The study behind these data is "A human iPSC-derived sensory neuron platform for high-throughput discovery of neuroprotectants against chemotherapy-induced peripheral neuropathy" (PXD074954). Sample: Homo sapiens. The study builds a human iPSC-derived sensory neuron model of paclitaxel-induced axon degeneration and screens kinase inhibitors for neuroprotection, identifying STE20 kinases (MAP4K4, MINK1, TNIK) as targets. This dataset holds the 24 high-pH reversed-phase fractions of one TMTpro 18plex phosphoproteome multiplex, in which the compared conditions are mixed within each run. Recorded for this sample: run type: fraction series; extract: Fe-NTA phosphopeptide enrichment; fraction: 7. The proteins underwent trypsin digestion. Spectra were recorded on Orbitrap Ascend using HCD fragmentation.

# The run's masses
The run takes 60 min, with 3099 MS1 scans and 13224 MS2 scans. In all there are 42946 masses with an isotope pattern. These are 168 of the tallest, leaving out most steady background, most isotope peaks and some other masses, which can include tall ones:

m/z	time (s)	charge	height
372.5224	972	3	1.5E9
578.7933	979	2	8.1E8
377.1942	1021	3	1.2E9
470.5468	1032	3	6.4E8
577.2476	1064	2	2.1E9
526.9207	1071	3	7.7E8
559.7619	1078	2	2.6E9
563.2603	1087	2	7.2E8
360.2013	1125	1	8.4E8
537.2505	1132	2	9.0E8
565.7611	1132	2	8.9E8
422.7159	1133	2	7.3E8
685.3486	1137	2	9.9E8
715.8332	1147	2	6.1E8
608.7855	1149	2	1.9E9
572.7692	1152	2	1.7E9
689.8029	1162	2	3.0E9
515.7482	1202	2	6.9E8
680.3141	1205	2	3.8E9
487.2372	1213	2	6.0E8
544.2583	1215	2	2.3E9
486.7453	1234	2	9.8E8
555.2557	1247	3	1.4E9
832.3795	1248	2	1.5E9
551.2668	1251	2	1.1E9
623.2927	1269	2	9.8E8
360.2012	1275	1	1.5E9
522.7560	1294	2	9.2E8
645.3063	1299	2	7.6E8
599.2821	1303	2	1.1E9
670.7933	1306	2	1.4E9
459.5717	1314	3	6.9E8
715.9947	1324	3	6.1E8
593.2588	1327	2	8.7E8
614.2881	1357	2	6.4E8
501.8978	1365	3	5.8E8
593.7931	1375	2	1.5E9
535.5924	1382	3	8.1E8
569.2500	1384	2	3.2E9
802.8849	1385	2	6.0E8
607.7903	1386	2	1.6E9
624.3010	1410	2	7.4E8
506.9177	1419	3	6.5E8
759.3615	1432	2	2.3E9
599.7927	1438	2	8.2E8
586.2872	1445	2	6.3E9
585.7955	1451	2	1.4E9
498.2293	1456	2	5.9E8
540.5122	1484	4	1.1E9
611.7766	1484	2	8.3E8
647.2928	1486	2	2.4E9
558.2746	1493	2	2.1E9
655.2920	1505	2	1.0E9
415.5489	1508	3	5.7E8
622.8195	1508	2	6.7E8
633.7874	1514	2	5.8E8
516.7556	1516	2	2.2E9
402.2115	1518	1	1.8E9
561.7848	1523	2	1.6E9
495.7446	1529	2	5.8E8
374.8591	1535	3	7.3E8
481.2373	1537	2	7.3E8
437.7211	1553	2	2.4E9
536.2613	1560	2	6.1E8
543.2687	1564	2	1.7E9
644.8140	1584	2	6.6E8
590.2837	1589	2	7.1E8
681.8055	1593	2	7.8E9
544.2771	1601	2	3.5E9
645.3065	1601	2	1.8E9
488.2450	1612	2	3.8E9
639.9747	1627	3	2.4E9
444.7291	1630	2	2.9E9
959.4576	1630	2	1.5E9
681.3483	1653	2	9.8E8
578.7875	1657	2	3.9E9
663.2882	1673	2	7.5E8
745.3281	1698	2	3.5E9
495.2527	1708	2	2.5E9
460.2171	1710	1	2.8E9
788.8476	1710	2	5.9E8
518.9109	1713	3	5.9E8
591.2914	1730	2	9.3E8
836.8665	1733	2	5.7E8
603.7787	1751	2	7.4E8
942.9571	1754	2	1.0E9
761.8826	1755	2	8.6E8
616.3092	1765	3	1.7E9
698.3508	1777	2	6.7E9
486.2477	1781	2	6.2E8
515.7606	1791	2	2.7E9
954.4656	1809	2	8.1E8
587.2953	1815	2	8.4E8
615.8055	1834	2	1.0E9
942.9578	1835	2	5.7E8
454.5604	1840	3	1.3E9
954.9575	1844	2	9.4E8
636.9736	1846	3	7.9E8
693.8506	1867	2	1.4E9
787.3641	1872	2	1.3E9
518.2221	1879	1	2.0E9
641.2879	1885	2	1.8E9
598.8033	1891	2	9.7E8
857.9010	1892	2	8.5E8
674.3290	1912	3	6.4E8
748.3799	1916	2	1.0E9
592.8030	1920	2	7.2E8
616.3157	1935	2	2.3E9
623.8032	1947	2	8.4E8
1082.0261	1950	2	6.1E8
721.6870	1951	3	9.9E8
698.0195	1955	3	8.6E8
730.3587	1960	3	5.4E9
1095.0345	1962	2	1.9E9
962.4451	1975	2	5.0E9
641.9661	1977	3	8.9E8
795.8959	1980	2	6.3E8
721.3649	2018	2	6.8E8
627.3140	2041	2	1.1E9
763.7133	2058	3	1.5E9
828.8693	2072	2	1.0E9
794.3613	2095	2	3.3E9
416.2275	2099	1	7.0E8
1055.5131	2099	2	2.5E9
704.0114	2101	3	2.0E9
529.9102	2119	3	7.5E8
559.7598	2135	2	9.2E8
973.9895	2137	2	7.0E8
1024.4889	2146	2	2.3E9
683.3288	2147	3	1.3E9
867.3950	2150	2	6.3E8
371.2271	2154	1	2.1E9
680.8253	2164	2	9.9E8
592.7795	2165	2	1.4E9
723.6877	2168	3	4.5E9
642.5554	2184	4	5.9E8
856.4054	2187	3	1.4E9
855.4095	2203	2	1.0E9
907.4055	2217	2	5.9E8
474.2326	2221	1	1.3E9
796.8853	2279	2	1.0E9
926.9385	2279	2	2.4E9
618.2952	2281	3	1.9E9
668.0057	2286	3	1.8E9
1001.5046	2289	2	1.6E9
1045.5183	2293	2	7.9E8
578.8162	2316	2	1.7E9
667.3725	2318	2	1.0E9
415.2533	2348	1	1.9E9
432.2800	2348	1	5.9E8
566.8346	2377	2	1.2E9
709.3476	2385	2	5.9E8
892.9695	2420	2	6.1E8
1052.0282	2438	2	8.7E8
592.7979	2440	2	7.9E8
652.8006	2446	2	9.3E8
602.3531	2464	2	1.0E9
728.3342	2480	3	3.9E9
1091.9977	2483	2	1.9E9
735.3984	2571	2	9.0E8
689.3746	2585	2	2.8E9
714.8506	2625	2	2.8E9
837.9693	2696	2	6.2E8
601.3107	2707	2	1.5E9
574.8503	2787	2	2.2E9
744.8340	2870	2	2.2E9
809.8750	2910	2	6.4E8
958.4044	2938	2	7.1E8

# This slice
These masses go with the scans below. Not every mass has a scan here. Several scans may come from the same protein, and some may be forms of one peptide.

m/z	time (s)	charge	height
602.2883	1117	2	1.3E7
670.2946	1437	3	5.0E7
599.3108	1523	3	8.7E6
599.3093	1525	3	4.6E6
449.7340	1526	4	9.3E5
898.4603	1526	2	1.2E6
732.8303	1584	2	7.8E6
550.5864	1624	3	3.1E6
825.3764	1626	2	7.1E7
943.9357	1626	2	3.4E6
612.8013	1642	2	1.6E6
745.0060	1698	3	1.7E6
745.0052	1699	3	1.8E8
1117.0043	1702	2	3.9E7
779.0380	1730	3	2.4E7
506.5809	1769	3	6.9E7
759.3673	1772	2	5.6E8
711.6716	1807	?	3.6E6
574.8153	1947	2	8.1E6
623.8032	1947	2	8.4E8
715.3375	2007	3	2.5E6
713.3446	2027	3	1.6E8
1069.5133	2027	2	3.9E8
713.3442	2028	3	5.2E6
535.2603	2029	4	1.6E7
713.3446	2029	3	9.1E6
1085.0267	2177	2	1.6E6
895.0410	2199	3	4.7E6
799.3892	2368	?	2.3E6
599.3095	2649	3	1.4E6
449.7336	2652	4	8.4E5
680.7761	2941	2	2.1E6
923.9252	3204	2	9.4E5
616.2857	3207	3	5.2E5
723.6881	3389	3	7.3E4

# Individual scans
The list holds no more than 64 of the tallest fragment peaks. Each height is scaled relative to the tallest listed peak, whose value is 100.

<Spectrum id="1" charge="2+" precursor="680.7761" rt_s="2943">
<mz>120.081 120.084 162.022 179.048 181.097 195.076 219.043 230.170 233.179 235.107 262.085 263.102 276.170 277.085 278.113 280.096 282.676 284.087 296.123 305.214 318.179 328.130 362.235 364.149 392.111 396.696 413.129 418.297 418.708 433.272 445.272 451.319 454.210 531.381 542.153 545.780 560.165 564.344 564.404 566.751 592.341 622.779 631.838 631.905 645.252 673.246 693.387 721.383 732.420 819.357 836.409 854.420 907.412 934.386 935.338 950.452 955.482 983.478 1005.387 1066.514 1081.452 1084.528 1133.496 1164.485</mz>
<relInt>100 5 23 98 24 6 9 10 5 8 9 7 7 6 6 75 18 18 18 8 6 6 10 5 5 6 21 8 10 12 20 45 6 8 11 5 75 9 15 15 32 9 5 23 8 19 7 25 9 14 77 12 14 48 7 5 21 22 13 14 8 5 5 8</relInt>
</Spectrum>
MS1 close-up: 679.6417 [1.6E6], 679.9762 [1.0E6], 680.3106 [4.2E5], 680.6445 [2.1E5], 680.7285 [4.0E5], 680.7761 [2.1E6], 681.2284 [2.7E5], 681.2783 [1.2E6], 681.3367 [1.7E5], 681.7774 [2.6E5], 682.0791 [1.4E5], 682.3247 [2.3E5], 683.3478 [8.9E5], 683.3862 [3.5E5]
First choice: [TMTpro]-GT[Phospho]FEDFTC[Carbamidomethyl]
Confidence in the match: 0.99
From: Acid-sensing ion channel 1 (ASIC1, P78348)
Labelled peaks: imm(F) at 120.081, y1 at 179.048, b5-98 at 836.409, y2 at 280.096, b5 at 934.386, b3-98 at 592.341, b4-98 at 721.383, b6-98 at 983.478, b2-98 at 445.272, b4 at 819.357, b1 at 362.235, y2-18 at 262.085, DF-28 internal at 235.107, b6 at 1081.452, b7-18 at 1164.485, cleaved tag at 305.214, DF internal at 263.102, b7-98 at 1084.528, DFT internal at 364.149

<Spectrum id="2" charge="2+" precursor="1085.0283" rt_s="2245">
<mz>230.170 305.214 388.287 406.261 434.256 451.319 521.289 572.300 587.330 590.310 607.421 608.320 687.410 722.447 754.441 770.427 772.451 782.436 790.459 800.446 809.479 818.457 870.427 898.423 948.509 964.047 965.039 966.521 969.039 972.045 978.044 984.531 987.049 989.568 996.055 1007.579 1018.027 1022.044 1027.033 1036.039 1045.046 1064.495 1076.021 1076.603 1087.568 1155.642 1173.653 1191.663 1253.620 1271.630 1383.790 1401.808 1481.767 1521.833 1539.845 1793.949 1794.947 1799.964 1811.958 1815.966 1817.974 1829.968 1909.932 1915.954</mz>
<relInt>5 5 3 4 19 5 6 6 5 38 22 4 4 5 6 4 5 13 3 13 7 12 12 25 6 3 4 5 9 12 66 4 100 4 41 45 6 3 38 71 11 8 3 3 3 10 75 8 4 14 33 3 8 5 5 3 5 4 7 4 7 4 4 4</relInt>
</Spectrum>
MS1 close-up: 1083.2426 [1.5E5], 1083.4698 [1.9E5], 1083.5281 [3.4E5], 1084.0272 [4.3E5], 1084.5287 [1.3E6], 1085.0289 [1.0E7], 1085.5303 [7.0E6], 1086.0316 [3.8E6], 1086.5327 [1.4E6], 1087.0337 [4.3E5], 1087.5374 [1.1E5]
First choice: [TMTpro]-ESS[Phospho]PIPS[Phospho]PTSDRK[TMTpro]
Confidence in the match: 0.95
From: Spectrin beta chain, non-erythrocytic 1 (SPTBN1, Q01082)
Labelled peaks: y8-98 at 1173.653, precursor-98^2 at 1036.039, y6 at 1007.579, b3-98 at 590.310, y10-98 at 1383.790, b5 at 898.423, y2 at 607.421, b1 at 434.256, y8 at 1271.630, b5-98 at 800.446, a5 at 870.427, b7-98 at 1064.495, y10 at 1481.767, y4 at 809.479, b2 at 521.289, y1 at 451.319, cleaved tag at 305.214, y3 at 722.447, y8-98^2 at 587.330, y6-18 at 989.568, y8-18 at 1253.620, a1 at 406.261, precursor-18^2 at 1076.021, y7-98 at 1076.603

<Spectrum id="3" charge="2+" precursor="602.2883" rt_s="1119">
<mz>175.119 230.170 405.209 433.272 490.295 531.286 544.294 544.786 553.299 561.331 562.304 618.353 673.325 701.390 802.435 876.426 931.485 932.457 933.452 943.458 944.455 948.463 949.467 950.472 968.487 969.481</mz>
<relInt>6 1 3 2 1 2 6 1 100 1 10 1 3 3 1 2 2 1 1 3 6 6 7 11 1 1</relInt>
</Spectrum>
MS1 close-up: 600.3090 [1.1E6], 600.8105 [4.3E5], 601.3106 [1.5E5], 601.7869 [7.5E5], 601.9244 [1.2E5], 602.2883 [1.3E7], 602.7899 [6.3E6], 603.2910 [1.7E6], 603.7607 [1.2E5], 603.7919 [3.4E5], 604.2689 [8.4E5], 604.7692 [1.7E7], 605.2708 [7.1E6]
First choice: [TMTpro]-QGAGT[Phospho]TER
Confidence in the match: 0.95
From: SH3 domain-containing kinase-binding protein 1 (SH3KBP1, Q96B97)
Labelled peaks: precursor-98^2 at 553.299, y1 at 175.119, y3 at 405.209, b5-98 at 701.390, y7-98 at 673.325, b7-98 at 931.485, b1 at 433.272, b3 at 561.331, b2 at 490.295, b4 at 618.353, b6-98 at 802.435

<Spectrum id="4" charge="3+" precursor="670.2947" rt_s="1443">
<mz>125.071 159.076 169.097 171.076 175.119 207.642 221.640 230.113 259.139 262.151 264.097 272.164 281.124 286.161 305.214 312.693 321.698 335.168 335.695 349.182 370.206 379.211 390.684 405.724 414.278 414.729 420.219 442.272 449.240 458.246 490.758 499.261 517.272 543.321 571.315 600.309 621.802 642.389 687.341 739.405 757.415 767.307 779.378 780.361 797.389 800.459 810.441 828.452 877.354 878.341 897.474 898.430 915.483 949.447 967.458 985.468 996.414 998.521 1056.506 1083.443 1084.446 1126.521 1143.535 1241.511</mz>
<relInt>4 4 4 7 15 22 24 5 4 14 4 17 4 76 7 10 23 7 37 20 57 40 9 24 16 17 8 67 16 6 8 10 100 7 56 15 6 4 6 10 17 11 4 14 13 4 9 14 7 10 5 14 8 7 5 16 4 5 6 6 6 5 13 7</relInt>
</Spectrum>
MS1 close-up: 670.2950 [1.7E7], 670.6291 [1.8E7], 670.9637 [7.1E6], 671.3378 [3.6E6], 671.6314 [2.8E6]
First choice: [TMTpro]-HEVSASTQS[Phospho]T[Phospho]PASSR
Confidence in the match: 0.65
Could also be: [TMTpro]-HEVSAST[Phospho]QST[Phospho]PASSR, probability 0.30
Same sequence; the site is what is uncertain.
From: Spectrin beta chain, non-erythrocytic 1 (SPTBN1, Q01082)
Labelled peaks (best match): y5 at 517.272, b2^2 at 286.161, b1 at 442.272, b4-18^2 at 370.206, b2 at 571.315, b4^2 at 379.211, b3^2 at 335.695, b5-18^2 at 405.724, b1^2 at 221.640, y3 at 349.182, b4 at 757.415, b5^2 at 414.729, b6-18^2 at 449.240, a1 at 414.278, y6-98 at 600.309, y1 at 175.119, b5 at 828.452, y2 at 262.151, y7-98 at 767.307, b4-18 at 739.405, y5-18 at 499.261, b5-18 at 810.441, y4 at 420.219, b6 at 915.483, a2 at 543.321, y12-98 at 1241.511, cleaved tag at 305.214, y10-98 M+1 at 1084.446, y10-98 at 1083.443, b6^2 at 458.246, b7-18 at 998.521, b6-18 at 897.474, TQ internal at 230.113, SA internal at 159.076, a3 at 642.389, y5^2 at 259.139, a5 at 800.459, y9-98 at 996.414, PA internal at 169.097

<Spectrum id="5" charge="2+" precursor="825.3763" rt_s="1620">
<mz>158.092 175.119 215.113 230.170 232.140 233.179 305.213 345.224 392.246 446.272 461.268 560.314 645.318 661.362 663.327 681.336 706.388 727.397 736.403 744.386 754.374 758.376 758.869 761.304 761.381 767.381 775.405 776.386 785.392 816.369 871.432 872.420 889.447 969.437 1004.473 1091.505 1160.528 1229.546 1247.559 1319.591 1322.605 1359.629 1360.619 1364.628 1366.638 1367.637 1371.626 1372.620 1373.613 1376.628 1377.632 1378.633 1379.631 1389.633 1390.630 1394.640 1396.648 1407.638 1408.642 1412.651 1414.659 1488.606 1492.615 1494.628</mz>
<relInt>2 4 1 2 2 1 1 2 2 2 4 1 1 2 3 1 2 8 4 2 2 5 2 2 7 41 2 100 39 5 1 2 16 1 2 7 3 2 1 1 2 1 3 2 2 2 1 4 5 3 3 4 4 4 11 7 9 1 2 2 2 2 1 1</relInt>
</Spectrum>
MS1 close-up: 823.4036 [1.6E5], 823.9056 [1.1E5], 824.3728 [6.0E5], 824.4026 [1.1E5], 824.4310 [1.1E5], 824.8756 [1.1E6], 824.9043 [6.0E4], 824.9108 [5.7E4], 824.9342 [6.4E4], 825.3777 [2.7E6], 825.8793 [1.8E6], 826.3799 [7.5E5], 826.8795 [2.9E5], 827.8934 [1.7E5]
First choice: [TMTpro]-SS[Phospho]SDNNTNTLGR
Confidence in the match: 0.95
From: E3 ubiquitin-protein ligase HECTD1 (HECTD1, Q9ULT8)
Labelled peaks: precursor-98^2 at 776.386, y8 at 889.447, y10 at 1091.505, precursor-18^2 at 816.369, y7-17 at 758.376, y1 at 175.119, b2-98 at 461.268, y11-98 at 1160.528, b4-98 at 663.327, b1 at 392.246, y6 at 661.362, y9 at 1004.473, y2 at 232.140, y8-17 at 872.420, y7 at 775.405, b4 at 761.304, y3 at 345.224, y1-17 at 158.092, y4 at 446.272, cleaved tag at 305.213, y5 at 560.314, y8-18 at 871.432, y2-17 at 215.113

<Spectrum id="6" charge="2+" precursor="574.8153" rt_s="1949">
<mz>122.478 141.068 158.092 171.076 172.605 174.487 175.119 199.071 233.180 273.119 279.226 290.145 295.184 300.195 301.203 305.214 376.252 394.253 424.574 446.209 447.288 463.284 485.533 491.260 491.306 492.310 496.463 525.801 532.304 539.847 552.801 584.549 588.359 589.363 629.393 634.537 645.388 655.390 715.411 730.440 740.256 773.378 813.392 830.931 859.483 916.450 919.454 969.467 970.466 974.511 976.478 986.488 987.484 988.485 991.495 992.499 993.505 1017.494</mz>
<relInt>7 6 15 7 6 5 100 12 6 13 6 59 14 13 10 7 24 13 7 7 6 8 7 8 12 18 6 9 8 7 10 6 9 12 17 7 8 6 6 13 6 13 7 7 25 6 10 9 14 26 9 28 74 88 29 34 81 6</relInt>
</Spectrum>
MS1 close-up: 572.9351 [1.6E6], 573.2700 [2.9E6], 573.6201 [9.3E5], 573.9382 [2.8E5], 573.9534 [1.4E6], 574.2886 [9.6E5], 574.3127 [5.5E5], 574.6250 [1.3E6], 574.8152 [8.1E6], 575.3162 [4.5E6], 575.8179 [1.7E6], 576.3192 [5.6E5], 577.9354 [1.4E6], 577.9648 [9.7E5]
First choice: [TMTpro]-AAS[Dehydrated]LTEDR
Confidence in the match: 0.75
Could also be: [TMTpro]-AASLT[Dehydrated]EDR, probability 0.10
Same sequence; the site is what is uncertain.
From: Eukaryotic translation initiation factor 4 gamma 1 (EIF4G1, Q04637)
Labelled peaks (best match): y1 at 175.119, y2 at 290.145, b7 at 974.511, b6 at 859.483, b1 at 376.252, b4 at 629.393, y1-17 at 158.092, b5 at 730.440, y7 at 773.378, y2-17 at 273.119, cleaved tag at 305.214, b2 at 447.288

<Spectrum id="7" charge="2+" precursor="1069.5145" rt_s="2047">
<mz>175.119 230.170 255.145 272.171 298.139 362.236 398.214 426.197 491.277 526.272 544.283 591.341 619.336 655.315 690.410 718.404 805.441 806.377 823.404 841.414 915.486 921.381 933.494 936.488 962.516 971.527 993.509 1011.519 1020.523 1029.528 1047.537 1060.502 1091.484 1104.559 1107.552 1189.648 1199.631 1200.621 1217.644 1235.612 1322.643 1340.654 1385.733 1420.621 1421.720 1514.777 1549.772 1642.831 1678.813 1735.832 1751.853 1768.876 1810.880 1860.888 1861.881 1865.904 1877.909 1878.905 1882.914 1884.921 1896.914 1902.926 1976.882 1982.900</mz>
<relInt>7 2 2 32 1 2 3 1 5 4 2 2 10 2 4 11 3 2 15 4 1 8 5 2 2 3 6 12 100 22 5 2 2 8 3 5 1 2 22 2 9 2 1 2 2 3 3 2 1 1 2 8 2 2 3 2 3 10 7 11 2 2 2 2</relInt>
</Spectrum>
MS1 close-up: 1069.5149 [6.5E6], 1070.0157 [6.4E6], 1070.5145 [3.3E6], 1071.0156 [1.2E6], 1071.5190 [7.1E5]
First choice: [TMTpro]-GEQVSQNGLPAEQGS[Phospho]PR
Confidence in the match: 0.99
From: Spectrin beta chain, non-erythrocytic 1 (SPTBN1, Q01082)
Labelled peaks: precursor-98^2 at 1020.523, y2 at 272.171, b9 at 1217.644, b7-18 at 1029.528, y8-98 at 823.404, b4 at 718.404, b3 at 619.336, y13-98 at 1322.643, b15-98 at 1768.876, b8 at 1104.559, y8 at 921.381, y1 at 175.119, y10-98 at 993.509, a9 at 1189.648, b7 at 1047.537, b2 at 491.277, b6 at 933.494, y5-98 at 526.272, a4 at 690.410, b12 at 1514.777, b5 at 805.441, y11-98 at 1107.552, y15-98 at 1549.772, y4-98 at 398.214, y13 at 1420.621, precursor-18^2 at 1060.502, y2-17 at 255.145, a3 at 591.341, y14-98 at 1421.720, b1 at 362.236, b13 at 1642.831, b9-17 at 1200.621, y12-98 at 1235.612, y6-98 at 655.315, y9-98 at 936.488, y10 at 1091.484, PAE internal at 298.139, b6-18 at 915.486, y16-98 at 1678.813, PAEQ internal at 426.197, b9-18 at 1199.631, b11 at 1385.733

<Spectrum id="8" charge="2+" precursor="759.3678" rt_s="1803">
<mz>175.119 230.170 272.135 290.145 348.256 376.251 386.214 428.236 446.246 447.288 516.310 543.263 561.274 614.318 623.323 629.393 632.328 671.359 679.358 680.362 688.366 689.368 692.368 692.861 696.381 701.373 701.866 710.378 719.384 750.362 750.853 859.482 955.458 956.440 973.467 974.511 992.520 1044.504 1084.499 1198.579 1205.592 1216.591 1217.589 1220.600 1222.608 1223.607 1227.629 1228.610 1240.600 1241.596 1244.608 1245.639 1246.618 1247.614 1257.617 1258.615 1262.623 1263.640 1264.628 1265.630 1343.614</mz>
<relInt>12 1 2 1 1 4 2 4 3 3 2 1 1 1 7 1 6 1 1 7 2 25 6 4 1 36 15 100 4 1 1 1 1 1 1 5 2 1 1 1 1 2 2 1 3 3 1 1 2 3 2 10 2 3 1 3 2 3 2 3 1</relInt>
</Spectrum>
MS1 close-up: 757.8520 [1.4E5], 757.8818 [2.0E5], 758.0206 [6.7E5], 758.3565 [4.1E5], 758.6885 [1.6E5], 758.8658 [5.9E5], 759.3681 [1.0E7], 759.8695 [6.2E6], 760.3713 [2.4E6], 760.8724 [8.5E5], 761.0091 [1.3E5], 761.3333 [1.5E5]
First choice: [TMTpro]-AAS[Phospho]LTEDRDR
Confidence in the match: 0.90
Could also be: [TMTpro]-AASLT[Phospho]EDRDR, probability 0.10
Same sequence; the site is what is uncertain.
From: Eukaryotic translation initiation factor 4 gamma 1 (EIF4G1, Q04637)
Labelled peaks (best match): precursor-98^2 at 710.378, y1 at 175.119, b9-98 at 1245.639, b9-98^2 at 623.323, b7-98 at 974.511, y3-18 at 428.236, b1 at 376.251, b2 at 447.288, y3 at 446.246, y2-18 at 272.135, b3-98 at 516.310, precursor-18^2 at 750.362, y4-18 at 543.263, y8-98 at 973.467, y2 at 290.145, b6-98 at 859.482, b4-98 at 629.393, y9-98 at 1044.504, precursor-17^2 at 750.853, b9 at 1343.614, a1 at 348.256, y4 at 561.274

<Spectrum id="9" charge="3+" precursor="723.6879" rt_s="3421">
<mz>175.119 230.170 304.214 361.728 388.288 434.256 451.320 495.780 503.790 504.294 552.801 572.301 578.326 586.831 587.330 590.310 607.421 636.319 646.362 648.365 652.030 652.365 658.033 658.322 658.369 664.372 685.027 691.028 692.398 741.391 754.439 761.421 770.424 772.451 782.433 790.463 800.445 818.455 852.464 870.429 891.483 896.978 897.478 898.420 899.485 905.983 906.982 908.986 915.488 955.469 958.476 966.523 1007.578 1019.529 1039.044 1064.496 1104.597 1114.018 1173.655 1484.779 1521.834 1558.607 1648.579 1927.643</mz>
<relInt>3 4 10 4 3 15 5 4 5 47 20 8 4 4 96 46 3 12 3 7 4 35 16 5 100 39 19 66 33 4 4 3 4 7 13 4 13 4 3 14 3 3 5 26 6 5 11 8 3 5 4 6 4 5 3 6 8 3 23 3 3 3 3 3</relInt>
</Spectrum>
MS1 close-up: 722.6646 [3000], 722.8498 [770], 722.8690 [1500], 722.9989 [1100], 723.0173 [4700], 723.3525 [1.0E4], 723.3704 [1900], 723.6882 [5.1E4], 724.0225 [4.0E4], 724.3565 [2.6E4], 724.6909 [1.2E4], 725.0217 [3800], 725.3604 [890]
The same neutral mass as scan 2, in a different charge state, but 20 min later. Recurring here: that scan's b1, b5, y1, y2 and y6.
First choice: [TMTpro]-ESS[Phospho]PIPS[Phospho]PTSDRK[TMTpro]
Confidence in the match: 0.90
Could also be: [TMTpro]-ES[Phospho]SPIPS[Phospho]PTSDRK[TMTpro], probability 0.10
Same sequence; the site is what is uncertain.
From: Spectrin beta chain, non-erythrocytic 1 (SPTBN1, Q01082)
Labelled peaks (best match): y8-98^2 at 587.330, precursor-98^3 at 691.028, y6^2 at 504.294, b3-98 at 590.310, y10-98^2 at 692.398, b5 at 898.420, y8-98 at 1173.655, b1 at 434.256, a5 at 870.429, b5-98 at 800.445, y8^2 at 636.319, y2^2 at 304.214, b7-98 at 1064.496, y1 at 451.320, y6 at 1007.578, y3^2 at 361.728, y6-17^2 at 495.780, y10^2 at 741.391, y2 at 607.421

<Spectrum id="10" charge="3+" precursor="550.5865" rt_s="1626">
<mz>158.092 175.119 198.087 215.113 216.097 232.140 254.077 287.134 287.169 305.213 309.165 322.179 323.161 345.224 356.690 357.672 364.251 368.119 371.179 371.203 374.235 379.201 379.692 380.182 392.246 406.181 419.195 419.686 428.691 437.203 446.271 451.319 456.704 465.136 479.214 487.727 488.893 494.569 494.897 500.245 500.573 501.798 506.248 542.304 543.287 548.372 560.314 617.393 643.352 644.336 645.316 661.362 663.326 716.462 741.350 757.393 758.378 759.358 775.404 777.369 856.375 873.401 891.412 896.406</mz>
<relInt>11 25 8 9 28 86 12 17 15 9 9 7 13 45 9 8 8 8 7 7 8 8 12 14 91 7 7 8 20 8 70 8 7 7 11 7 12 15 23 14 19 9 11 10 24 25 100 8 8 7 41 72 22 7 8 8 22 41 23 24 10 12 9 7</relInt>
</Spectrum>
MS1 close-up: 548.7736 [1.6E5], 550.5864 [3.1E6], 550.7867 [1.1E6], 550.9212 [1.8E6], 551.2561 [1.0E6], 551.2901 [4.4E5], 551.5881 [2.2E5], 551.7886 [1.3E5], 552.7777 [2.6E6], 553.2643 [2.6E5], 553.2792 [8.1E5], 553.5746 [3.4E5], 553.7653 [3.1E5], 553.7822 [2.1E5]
The same neutral mass as scan 5, at another charge and at about the same time. A modification may sit on another residue here, which would move the fragments between the two sites. The peaks in common include that scan's b1, y1, y2, y3, y4, y5, y6 and y7.
First choice: [TMTpro]-SSS[Phospho]DNNTNTLGR
Confidence in the match: 0.75
Could also be: [TMTpro]-SS[Phospho]SDNNTNTLGR, probability 0.20
Same sequence; the site is what is uncertain.
From: E3 ubiquitin-protein ligase HECTD1 (HECTD1, Q9ULT8)
Labelled peaks (best match): y5 at 560.314, b1 at 392.246, y2 at 232.140, y6 at 661.362, y4 at 446.271, y3 at 345.224, NT internal at 216.097, y1 at 175.119, b5-98 at 777.369, y5-17 at 543.287, y7 at 775.404, b4-98 at 663.326, y7-17 at 758.378, y7-17^2 at 379.692, y1-17 at 158.092, y5-18 at 542.304, b6-98 at 891.412, y2-17 at 215.113, cleaved tag at 305.213, y6-18 at 643.352, y7-18^2 at 379.201, y7-18 at 757.393, a1 at 364.251, NT-18 internal at 198.087, y6-17 at 644.336, y6-18^2 at 322.179

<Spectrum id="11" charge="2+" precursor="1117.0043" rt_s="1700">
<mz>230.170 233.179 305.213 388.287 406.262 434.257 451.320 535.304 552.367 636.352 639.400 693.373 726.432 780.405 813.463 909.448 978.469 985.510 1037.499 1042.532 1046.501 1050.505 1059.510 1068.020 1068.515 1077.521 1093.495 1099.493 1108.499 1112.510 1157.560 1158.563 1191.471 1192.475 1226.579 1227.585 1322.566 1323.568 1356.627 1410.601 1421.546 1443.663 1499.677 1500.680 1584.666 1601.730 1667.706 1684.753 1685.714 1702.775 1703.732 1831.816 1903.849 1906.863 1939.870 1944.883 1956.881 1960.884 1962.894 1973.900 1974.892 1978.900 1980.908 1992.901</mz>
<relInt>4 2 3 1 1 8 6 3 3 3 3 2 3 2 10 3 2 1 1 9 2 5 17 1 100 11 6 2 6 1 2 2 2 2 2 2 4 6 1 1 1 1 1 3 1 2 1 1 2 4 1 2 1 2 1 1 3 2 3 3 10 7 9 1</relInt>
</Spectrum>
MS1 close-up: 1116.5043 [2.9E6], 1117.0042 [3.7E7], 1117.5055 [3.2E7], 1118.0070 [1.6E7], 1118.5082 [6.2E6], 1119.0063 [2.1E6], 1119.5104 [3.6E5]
First choice: [TMTpro]-ETTGSES[Phospho]DGGDSSSTK[TMTpro]
Confidence in the match: 0.99
From: SH3 domain-containing kinase-binding protein 1 (SH3KBP1, Q96B97)
Labelled peaks: y5 at 813.463, y8 at 1042.532, b1 at 434.257, b8-98 at 1093.495, precursor-17^2 at 1108.499, y1 at 451.320, b11-98 M+1 at 1323.568, b11-98 at 1322.566, y2 at 552.367, y3 at 639.400, b3 at 636.352, b2 at 535.304, b6 at 909.448, cleaved tag at 305.213, y4 at 726.432, b7-98 at 978.469, y10-98 M+1 at 1227.585, b5 at 780.405, y9 M+1 at 1158.563, b4 at 693.373, y9 at 1157.560, y10-98 at 1226.579, b8 M+1 at 1192.475, b8 at 1191.471, a1 at 406.262, precursor-98^2 at 1068.020, y13-98 at 1499.677, y7 at 985.510

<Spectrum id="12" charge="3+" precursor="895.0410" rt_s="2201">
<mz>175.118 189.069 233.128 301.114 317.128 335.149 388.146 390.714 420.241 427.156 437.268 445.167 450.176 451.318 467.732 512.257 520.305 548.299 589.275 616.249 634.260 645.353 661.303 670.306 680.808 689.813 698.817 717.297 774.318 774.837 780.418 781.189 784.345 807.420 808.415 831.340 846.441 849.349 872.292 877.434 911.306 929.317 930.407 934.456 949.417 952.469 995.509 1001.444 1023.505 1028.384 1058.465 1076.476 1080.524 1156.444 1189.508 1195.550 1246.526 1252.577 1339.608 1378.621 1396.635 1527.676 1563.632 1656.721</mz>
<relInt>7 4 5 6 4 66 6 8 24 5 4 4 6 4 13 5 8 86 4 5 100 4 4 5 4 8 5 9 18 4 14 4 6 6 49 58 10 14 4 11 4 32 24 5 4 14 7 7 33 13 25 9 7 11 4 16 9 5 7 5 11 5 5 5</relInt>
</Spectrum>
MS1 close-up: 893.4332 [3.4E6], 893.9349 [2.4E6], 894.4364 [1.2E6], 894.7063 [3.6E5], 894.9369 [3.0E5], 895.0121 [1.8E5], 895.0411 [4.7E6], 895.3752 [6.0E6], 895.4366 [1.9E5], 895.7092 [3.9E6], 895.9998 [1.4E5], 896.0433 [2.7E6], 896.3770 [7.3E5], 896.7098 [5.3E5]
First choice: [TMTpro]-DQPYSGAGDGSGMGAVGGT[Phospho]PSDC[Carbamidomethyl]R
Confidence in the match: 0.98
From: Tyrosine-protein kinase receptor TYRO3 (TYRO3, Q06418)
Labelled peaks: y5 at 634.260, b2 at 548.299, y2 at 335.149, y8-98 at 831.340, b4 at 808.415, b7 at 1023.505, y8 at 929.317, y11-98 at 1058.465, b1 at 420.241, y9-98 at 930.407, y7-98 at 774.318, b9 at 1195.550, b6 at 952.469, a4 at 780.418, y9 at 1028.384, y11 at 1156.444, b5-18 at 877.434, b12 at 1396.635, y6-98 at 717.297, y13-98 at 1246.526, a2 at 520.305, y1 at 175.118, y10-98 at 1001.444, a7 at 995.509, b8 at 1080.524, b11 at 1339.608, GAGD internal at 301.114, y3 at 450.176, y5-18 at 616.249, b12-18 at 1378.621, b6-18 at 934.456, b10 at 1252.577, b13 at 1527.676, y7 at 872.292, GM internal at 189.069, y8-18 at 911.306, b3 at 645.353, y12-98 at 1189.508, GMGA internal at 317.128

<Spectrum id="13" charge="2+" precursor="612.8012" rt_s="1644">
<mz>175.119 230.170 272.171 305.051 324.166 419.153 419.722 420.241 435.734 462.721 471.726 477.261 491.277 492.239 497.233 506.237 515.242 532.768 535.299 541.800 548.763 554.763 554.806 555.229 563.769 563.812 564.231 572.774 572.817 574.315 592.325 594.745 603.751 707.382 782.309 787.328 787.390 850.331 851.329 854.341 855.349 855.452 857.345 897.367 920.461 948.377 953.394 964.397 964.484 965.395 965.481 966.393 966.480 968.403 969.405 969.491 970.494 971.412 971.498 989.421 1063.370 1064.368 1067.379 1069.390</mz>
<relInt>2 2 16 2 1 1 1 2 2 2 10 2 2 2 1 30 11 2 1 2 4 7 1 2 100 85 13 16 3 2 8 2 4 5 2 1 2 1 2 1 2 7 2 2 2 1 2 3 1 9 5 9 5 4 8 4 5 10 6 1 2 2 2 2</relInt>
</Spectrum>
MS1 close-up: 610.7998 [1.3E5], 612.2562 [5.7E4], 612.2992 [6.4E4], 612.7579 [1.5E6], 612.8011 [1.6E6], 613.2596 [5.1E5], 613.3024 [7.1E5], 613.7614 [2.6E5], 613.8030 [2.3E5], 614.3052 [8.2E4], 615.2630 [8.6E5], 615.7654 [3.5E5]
First choice: [TMTpro]-AESPS[Phospho]PPR
Confidence in the match: 0.85
From: Motor neuron and pancreas homeobox protein 1 (MNX1, P50219)
Labelled peaks: precursor-98^2 at 563.812, y2 at 272.171, b3 at 592.325, b6-98 at 855.452, y1 at 175.119, b3-18 at 574.315, y5-98 at 535.299

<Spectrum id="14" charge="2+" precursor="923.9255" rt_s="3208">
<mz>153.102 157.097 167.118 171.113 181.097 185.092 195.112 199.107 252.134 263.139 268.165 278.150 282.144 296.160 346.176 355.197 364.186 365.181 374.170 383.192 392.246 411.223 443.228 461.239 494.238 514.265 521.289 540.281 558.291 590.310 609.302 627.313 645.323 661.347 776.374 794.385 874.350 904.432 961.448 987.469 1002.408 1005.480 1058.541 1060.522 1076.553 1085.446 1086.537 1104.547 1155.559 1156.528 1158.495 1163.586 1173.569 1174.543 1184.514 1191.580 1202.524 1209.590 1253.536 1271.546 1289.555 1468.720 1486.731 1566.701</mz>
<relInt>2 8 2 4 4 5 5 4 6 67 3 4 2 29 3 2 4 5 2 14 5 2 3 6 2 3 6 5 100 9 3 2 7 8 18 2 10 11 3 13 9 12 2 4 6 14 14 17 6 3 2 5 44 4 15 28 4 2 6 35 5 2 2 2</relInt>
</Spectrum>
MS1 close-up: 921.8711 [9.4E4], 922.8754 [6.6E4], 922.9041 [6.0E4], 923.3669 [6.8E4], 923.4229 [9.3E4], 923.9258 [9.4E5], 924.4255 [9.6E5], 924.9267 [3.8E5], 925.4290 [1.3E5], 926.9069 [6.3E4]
First choice: [TMTpro]-SES[Phospho]ADQTVSPPTPF
Confidence in the match: 0.99
From: Zinc finger protein 40 (HIVEP1, P15822)
Labelled peaks: y5 at 558.291, y2 at 263.139, b9-18 at 1271.546, PPT internal at 296.160, b9-98 at 1191.580, b5-98 at 776.374, b8-98 at 1104.547, b8-18 at 1184.514, SPPT internal at 383.192, b7-18 at 1085.446, b7-98 at 1005.480, b6-98 at 904.432, b5 at 874.350, b6 at 1002.408, b3-98 at 590.310, SP-28 internal at 157.097, b4-98 at 661.347, y6 at 645.323, b2 at 521.289, y4 at 461.239, b1 at 392.246, PP internal at 195.112, SP internal at 185.092, b9 at 1289.555, y5-18 at 540.281, PT internal at 199.107, PPT-18 internal at 278.150, PT-28 internal at 171.113, y3 at 364.186, b8 at 1202.524, PT-18 internal at 181.097, y3-18 at 346.176, y4-18 at 443.228, SPP internal at 282.144, PP-28 internal at 167.118, b12-98 at 1486.731, b12-18 at 1566.701, y6-18 at 627.313

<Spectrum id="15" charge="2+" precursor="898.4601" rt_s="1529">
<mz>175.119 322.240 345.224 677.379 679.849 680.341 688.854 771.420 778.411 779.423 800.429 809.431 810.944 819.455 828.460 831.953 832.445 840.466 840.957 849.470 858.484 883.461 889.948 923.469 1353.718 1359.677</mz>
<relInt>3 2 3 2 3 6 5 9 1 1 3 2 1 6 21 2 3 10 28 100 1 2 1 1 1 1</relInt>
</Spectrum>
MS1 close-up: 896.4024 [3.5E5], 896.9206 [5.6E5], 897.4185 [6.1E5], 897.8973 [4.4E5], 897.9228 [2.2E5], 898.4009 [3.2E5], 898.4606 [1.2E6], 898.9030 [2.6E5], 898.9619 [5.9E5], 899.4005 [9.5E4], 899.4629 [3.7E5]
First choice: [TMTpro]-S[Phospho]RERPSQPEGLR
Confidence in the match: 0.85
Could also be: [TMTpro]-SRERPS[Phospho]QPEGLR, probability 0.05
Same sequence; the site is what is uncertain.
From: Eukaryotic translation initiation factor 4 gamma 1 (EIF4G1, Q04637)
Labelled peaks (best match): precursor-98^2 at 849.470, y3 at 345.224, y1 at 175.119, y8 at 883.461, b9-98 at 1353.718, precursor-17^2 at 889.948

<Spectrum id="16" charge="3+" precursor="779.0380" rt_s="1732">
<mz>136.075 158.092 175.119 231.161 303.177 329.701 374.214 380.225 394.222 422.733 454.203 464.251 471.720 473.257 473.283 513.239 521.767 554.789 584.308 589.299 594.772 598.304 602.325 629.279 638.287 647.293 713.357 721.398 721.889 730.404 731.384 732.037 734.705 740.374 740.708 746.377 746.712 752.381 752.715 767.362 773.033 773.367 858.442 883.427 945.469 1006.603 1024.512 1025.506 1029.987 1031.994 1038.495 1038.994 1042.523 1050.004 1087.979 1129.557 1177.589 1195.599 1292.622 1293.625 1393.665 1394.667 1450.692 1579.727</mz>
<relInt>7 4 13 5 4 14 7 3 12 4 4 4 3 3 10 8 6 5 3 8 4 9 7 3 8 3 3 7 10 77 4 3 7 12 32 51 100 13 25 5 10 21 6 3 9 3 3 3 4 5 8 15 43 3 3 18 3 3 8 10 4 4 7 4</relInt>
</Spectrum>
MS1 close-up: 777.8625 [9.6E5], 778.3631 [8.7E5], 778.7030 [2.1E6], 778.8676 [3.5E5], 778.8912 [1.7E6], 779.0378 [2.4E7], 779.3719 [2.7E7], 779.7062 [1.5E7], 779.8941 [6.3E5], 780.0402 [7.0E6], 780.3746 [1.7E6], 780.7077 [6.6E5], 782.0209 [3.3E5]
First choice: [TMTpro]-RQS[Phospho]EGTYSPSQQEVAGAR
Confidence in the match: 0.99
From: Protein crumbs homolog 2 (CRB2, Q5IJ48)
Labelled peaks: precursor-98^3 M+1 at 746.712, precursor-98^3 at 746.377, y10 at 1042.523, precursor-17^3 at 773.367, y11 at 1129.557, b3-98^2 at 329.701, y1 at 175.119, b4-98^2 at 394.222, precursor-18^3 at 773.033, y12 M+1 at 1293.625, y5 at 473.283, y9 at 945.469, b8-98^2 at 598.304, y12 at 1292.622, b8-18^2 at 638.287, b6-18^2 at 513.239, y14 at 1450.692, imm(Y) at 136.075, y6 at 602.325, y4 at 374.214, y10^2 at 521.767, y8 at 858.442, b7-98^2 at 554.789, b1^2 at 231.161, y1-17 at 158.092, y15 at 1579.727, y13 M+1 at 1394.667, y3 at 303.177, b7-18^2 at 594.772, y13 at 1393.665, b5-98^2 at 422.733, y7-17 at 713.357, y10-17 at 1025.506, b5^2 at 471.720, b8^2 at 647.293, b8-98 at 1195.599, y6-18 at 584.308, b6-98^2 at 473.257, y10-18 at 1024.512

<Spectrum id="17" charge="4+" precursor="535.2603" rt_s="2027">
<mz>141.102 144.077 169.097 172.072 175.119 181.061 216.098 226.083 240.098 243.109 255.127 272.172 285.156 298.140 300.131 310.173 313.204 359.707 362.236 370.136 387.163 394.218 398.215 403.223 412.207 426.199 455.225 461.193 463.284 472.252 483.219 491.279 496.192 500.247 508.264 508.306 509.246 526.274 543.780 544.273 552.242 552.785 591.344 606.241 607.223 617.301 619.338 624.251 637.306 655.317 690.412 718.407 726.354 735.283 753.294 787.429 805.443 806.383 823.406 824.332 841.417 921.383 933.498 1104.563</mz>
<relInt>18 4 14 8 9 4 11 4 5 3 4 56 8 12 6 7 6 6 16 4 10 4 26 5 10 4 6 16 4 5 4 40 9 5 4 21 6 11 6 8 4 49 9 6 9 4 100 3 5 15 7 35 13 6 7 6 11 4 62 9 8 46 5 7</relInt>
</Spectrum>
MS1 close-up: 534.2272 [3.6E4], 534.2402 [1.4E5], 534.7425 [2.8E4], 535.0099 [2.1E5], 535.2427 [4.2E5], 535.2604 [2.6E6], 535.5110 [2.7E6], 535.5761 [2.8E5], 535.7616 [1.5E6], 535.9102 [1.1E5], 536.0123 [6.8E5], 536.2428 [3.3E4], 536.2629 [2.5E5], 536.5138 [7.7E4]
Same neutral mass as scan 7, at another charge and at about the same time. Shared peaks include that scan's b3, b4, b5, b6, b8, y1, y2 and y8.
First choice: [TMTpro]-GEQVSQNGLPAEQGS[Phospho]PR
Confidence in the match: 0.99
From: Spectrin beta chain, non-erythrocytic 1 (SPTBN1, Q01082)
Labelled peaks: b3 at 619.338, y8-98 at 823.406, y2 at 272.172, y8 at 921.383, b2 at 491.279, b4 at 718.407, y4-98 at 398.215, PA-28 internal at 141.102, b1 at 362.236, y8^2 at 461.193, y6-98 at 655.317, PA internal at 169.097, y7-98 at 726.354, PAE internal at 298.140, SQ internal at 216.098, y5-98 at 526.274, b5 at 805.443, y8-98^2 at 412.207, SQNG internal at 387.163, y1 at 175.119, y5-17 at 607.223, y4 at 496.192, y7 at 824.332, a3 at 591.344, NG internal at 172.072, NGL internal at 285.156, y6 at 753.294, b8 at 1104.563, a4 at 690.412, y6-18 at 735.283, b5-18 at 787.429, y5-18 at 606.241, QNG internal at 300.131, b6 at 933.498, a2 at 463.284, PAEQG internal at 483.219, NG-28 internal at 144.077, PAEQ internal at 426.199, QN internal at 243.109, y5 at 624.251

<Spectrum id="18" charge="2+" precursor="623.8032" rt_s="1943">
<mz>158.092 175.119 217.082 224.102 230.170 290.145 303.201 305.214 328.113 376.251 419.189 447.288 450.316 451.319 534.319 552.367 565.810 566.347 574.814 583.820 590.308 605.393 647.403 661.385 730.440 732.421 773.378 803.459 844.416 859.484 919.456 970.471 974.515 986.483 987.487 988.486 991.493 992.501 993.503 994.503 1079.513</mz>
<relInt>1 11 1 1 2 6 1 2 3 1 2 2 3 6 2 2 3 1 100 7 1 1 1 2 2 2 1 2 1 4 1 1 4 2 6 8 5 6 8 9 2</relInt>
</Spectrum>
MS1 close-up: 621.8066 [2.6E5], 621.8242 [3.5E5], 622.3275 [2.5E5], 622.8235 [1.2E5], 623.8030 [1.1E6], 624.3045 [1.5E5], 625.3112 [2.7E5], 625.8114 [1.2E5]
Relative to scan 8, this peptide measures about 271.13 Da lighter. Shared peaks include that scan's b1, b2, y1 and y2.
First choice: [TMTpro]-AASLT[Phospho]EDR
Confidence in the match: 0.99
From: Eukaryotic translation initiation factor 4 gamma 1 (EIF4G1, Q04637)
Labelled peaks: precursor-98^2 at 574.814, y1 at 175.119, y2 at 290.145, b6-98 at 859.484, b7-98 at 974.515, cleaved tag at 305.214, b5-98 at 730.440, y3 at 419.189, b3 at 534.319, b2 at 447.288, b4 at 647.403, b1 at 376.251, y1-17 at 158.092, y7-98 at 773.378

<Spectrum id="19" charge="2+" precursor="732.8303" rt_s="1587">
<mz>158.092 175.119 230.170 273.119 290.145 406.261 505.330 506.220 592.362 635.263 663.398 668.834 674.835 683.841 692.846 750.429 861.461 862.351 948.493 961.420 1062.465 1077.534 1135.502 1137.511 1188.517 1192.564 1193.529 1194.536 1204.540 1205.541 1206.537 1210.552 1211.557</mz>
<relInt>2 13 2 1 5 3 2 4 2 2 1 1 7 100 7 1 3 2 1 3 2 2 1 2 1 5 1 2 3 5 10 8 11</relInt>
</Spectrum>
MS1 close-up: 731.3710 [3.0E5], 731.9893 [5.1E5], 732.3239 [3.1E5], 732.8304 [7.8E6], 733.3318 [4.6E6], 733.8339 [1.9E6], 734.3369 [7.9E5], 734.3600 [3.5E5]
First choice: [TMTpro]-TVSAS[Phospho]ESEDR
Confidence in the match: 0.95
From: Cell cycle progression protein 1 (CCPG1, Q9ULG6)
Labelled peaks: precursor-98^2 at 683.841, y1 at 175.119, y2 at 290.145, b9-98 at 1192.564, y4 at 506.220, y9-98 at 961.420, b6-98 at 861.461, b1 at 406.261, b2 at 505.330, y8-98 at 862.351, y1-17 at 158.092, b8-98 at 1077.534, b3 at 592.362, y5 at 635.263, y2-17 at 273.119, b4 at 663.398, b7-98 at 948.493

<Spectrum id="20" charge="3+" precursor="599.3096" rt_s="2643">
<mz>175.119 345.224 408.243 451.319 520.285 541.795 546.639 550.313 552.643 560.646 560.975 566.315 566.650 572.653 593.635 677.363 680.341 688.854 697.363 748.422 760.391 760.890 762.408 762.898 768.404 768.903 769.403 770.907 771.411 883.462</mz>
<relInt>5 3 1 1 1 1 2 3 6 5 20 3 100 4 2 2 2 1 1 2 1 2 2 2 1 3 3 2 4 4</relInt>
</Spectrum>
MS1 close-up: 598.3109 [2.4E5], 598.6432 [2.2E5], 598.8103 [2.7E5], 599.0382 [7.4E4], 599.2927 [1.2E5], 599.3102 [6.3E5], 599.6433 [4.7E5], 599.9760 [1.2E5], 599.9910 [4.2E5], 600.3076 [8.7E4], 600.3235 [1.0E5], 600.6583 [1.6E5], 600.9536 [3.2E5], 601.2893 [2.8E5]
The same neutral mass as scan 15, at another charge, but 19 min later. Recurring here: that scan's y1, y3 and y8.
First choice: [TMTpro]-S[Phospho]RERPSQPEGLR
Confidence in the match: 0.90
From: Eukaryotic translation initiation factor 4 gamma 1 (EIF4G1, Q04637)
Labelled peaks: precursor-98^3 at 566.650, y1 at 175.119, y8 at 883.462, y3 at 345.224, b9-98^2 at 677.363, b11-98^2 at 762.408, precursor-17^3 at 593.635, y9^2 at 520.285, b4-98^2 at 408.243, y7-18 at 768.404

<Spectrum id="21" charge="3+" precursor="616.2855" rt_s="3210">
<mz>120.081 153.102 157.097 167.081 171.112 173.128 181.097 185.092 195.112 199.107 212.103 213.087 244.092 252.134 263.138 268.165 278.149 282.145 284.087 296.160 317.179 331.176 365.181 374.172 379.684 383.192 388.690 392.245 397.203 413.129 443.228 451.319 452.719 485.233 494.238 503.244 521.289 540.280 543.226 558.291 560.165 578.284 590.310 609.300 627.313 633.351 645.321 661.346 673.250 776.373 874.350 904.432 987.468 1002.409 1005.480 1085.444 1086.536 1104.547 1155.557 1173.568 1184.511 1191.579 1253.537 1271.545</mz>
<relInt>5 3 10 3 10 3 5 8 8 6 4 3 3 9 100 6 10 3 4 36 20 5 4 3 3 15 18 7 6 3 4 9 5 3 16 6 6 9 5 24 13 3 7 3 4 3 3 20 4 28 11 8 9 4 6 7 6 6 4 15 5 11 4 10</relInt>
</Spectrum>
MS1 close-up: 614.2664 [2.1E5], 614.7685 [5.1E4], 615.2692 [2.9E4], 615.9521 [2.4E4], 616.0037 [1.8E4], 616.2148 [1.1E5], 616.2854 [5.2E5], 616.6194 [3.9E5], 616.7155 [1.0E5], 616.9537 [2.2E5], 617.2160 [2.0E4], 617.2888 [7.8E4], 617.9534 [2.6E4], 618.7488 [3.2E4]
Same neutral mass as scan 14, in a different charge state and at about the same time. Shared peaks include that scan's b1, b2, b5, b6, y2, y5 and y6.
First choice: [TMTpro]-SES[Phospho]ADQTVSPPTPF
Confidence in the match: 0.99
From: Zinc finger protein 40 (HIVEP1, P15822)
Labelled peaks: y2 at 263.138, PPT internal at 296.160, b5-98 at 776.373, y5 at 558.291, b4-98 at 661.346, SPPT internal at 383.192, b9-98 at 1191.579, b5 at 874.350, b9-18 at 1271.545, SP-28 internal at 157.097, PPT-18 internal at 278.149, PT-28 internal at 171.112, y5-18 at 540.280, SP internal at 185.092, b6-98 at 904.432, PP internal at 195.112, b7-18 at 1085.444, b3-98 at 590.310, b1 at 392.245, b7-98 at 1005.480, PT internal at 199.107, b2 at 521.289, b8-98 at 1104.547, b8-18 at 1184.511, imm(F) at 120.081, PT-18 internal at 181.097, b6 at 1002.409, y6-18 at 627.313, y4-18 at 443.228, DQ internal at 244.092, SPP internal at 282.145, SP-18 internal at 167.081, y6 at 645.321

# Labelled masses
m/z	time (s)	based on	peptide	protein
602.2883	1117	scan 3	[TMTpro]-QGAGT[Phospho]TER	SH3KBP1
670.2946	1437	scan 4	[TMTpro]-HEVSASTQS[Phospho]T[Phospho]PASSR (site uncertain)	SPTBN1
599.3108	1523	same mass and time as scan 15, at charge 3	[TMTpro]-S[Phospho]RERPSQPEGLR (site uncertain)	EIF4G1
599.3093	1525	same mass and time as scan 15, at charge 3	[TMTpro]-S[Phospho]RERPSQPEGLR (site uncertain)	EIF4G1
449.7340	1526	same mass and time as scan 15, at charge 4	[TMTpro]-S[Phospho]RERPSQPEGLR (site uncertain)	EIF4G1
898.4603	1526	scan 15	[TMTpro]-S[Phospho]RERPSQPEGLR (site uncertain)	EIF4G1
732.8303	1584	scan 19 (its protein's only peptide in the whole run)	[TMTpro]-TVSAS[Phospho]ESEDR	CCPG1 (rests on one peptide)
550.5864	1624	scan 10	[TMTpro]-SSS[Phospho]DNNTNTLGR (site uncertain)	HECTD1
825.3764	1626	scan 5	[TMTpro]-SS[Phospho]SDNNTNTLGR	HECTD1
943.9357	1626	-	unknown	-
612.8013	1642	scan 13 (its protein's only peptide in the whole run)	[TMTpro]-AESPS[Phospho]PPR	MNX1 (rests on one peptide)
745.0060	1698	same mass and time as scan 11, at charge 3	[TMTpro]-ETTGSES[Phospho]DGGDSSSTK[TMTpro]	SH3KBP1
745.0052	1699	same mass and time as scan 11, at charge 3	[TMTpro]-ETTGSES[Phospho]DGGDSSSTK[TMTpro]	SH3KBP1
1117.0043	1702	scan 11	[TMTpro]-ETTGSES[Phospho]DGGDSSSTK[TMTpro]	SH3KBP1
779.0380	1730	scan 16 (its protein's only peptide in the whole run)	[TMTpro]-RQS[Phospho]EGTYSPSQQEVAGAR	CRB2 (rests on one peptide)
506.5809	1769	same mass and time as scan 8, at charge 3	[TMTpro]-AAS[Phospho]LTEDRDR (site uncertain)	EIF4G1
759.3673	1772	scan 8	[TMTpro]-AAS[Phospho]LTEDRDR (site uncertain)	EIF4G1
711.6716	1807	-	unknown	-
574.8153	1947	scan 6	[TMTpro]-AAS[Dehydrated]LTEDR (site uncertain)	EIF4G1
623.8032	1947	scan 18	[TMTpro]-AASLT[Phospho]EDR	EIF4G1
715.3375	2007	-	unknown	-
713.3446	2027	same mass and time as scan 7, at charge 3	[TMTpro]-GEQVSQNGLPAEQGS[Phospho]PR	SPTBN1
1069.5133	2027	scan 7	[TMTpro]-GEQVSQNGLPAEQGS[Phospho]PR	SPTBN1
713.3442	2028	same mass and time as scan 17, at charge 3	[TMTpro]-GEQVSQNGLPAEQGS[Phospho]PR	SPTBN1
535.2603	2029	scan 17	[TMTpro]-GEQVSQNGLPAEQGS[Phospho]PR	SPTBN1
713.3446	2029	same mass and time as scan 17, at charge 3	[TMTpro]-GEQVSQNGLPAEQGS[Phospho]PR	SPTBN1
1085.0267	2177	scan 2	[TMTpro]-ESS[Phospho]PIPS[Phospho]PTSDRK[TMTpro]	SPTBN1
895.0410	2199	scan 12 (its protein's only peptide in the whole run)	[TMTpro]-DQPYSGAGDGSGMGAVGGT[Phospho]PSDC[Carbamidomethyl]R	TYRO3 (rests on one peptide)
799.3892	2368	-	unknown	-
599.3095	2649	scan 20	[TMTpro]-S[Phospho]RERPSQPEGLR	EIF4G1
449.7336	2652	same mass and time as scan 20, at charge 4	[TMTpro]-S[Phospho]RERPSQPEGLR	EIF4G1
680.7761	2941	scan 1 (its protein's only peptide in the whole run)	[TMTpro]-GT[Phospho]FEDFTC[Carbamidomethyl]	ASIC1 (rests on one peptide)
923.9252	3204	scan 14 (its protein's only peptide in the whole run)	[TMTpro]-SES[Phospho]ADQTVSPPTPF	HIVEP1 (rests on one peptide)
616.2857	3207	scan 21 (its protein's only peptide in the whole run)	[TMTpro]-SES[Phospho]ADQTVSPPTPF	HIVEP1 (rests on one peptide)
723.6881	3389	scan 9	[TMTpro]-ESS[Phospho]PIPS[Phospho]PTSDRK[TMTpro] (site uncertain)	SPTBN1

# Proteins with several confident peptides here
- Scans 2, 4, 7, 9 and 17: 3 peptides of Spectrin beta chain, non-erythrocytic 1 (SPTBN1, Q01082). These scans cover residues 2124-2140, 2163-2175 and 2311-2325 of its 2364 residues.
- Scans 3 and 11: 2 peptides of SH3 domain-containing kinase-binding protein 1 (SH3KBP1, Q96B97). These scans cover residues 177-192 and 350-357 of its 665 residues.
- Scans 6, 8, 15, 18 and 20: 3 peptides of Eukaryotic translation initiation factor 4 gamma 1 (EIF4G1, Q04637). These scans cover residues 1194-1205 and 1207-1216 of its 1599 residues.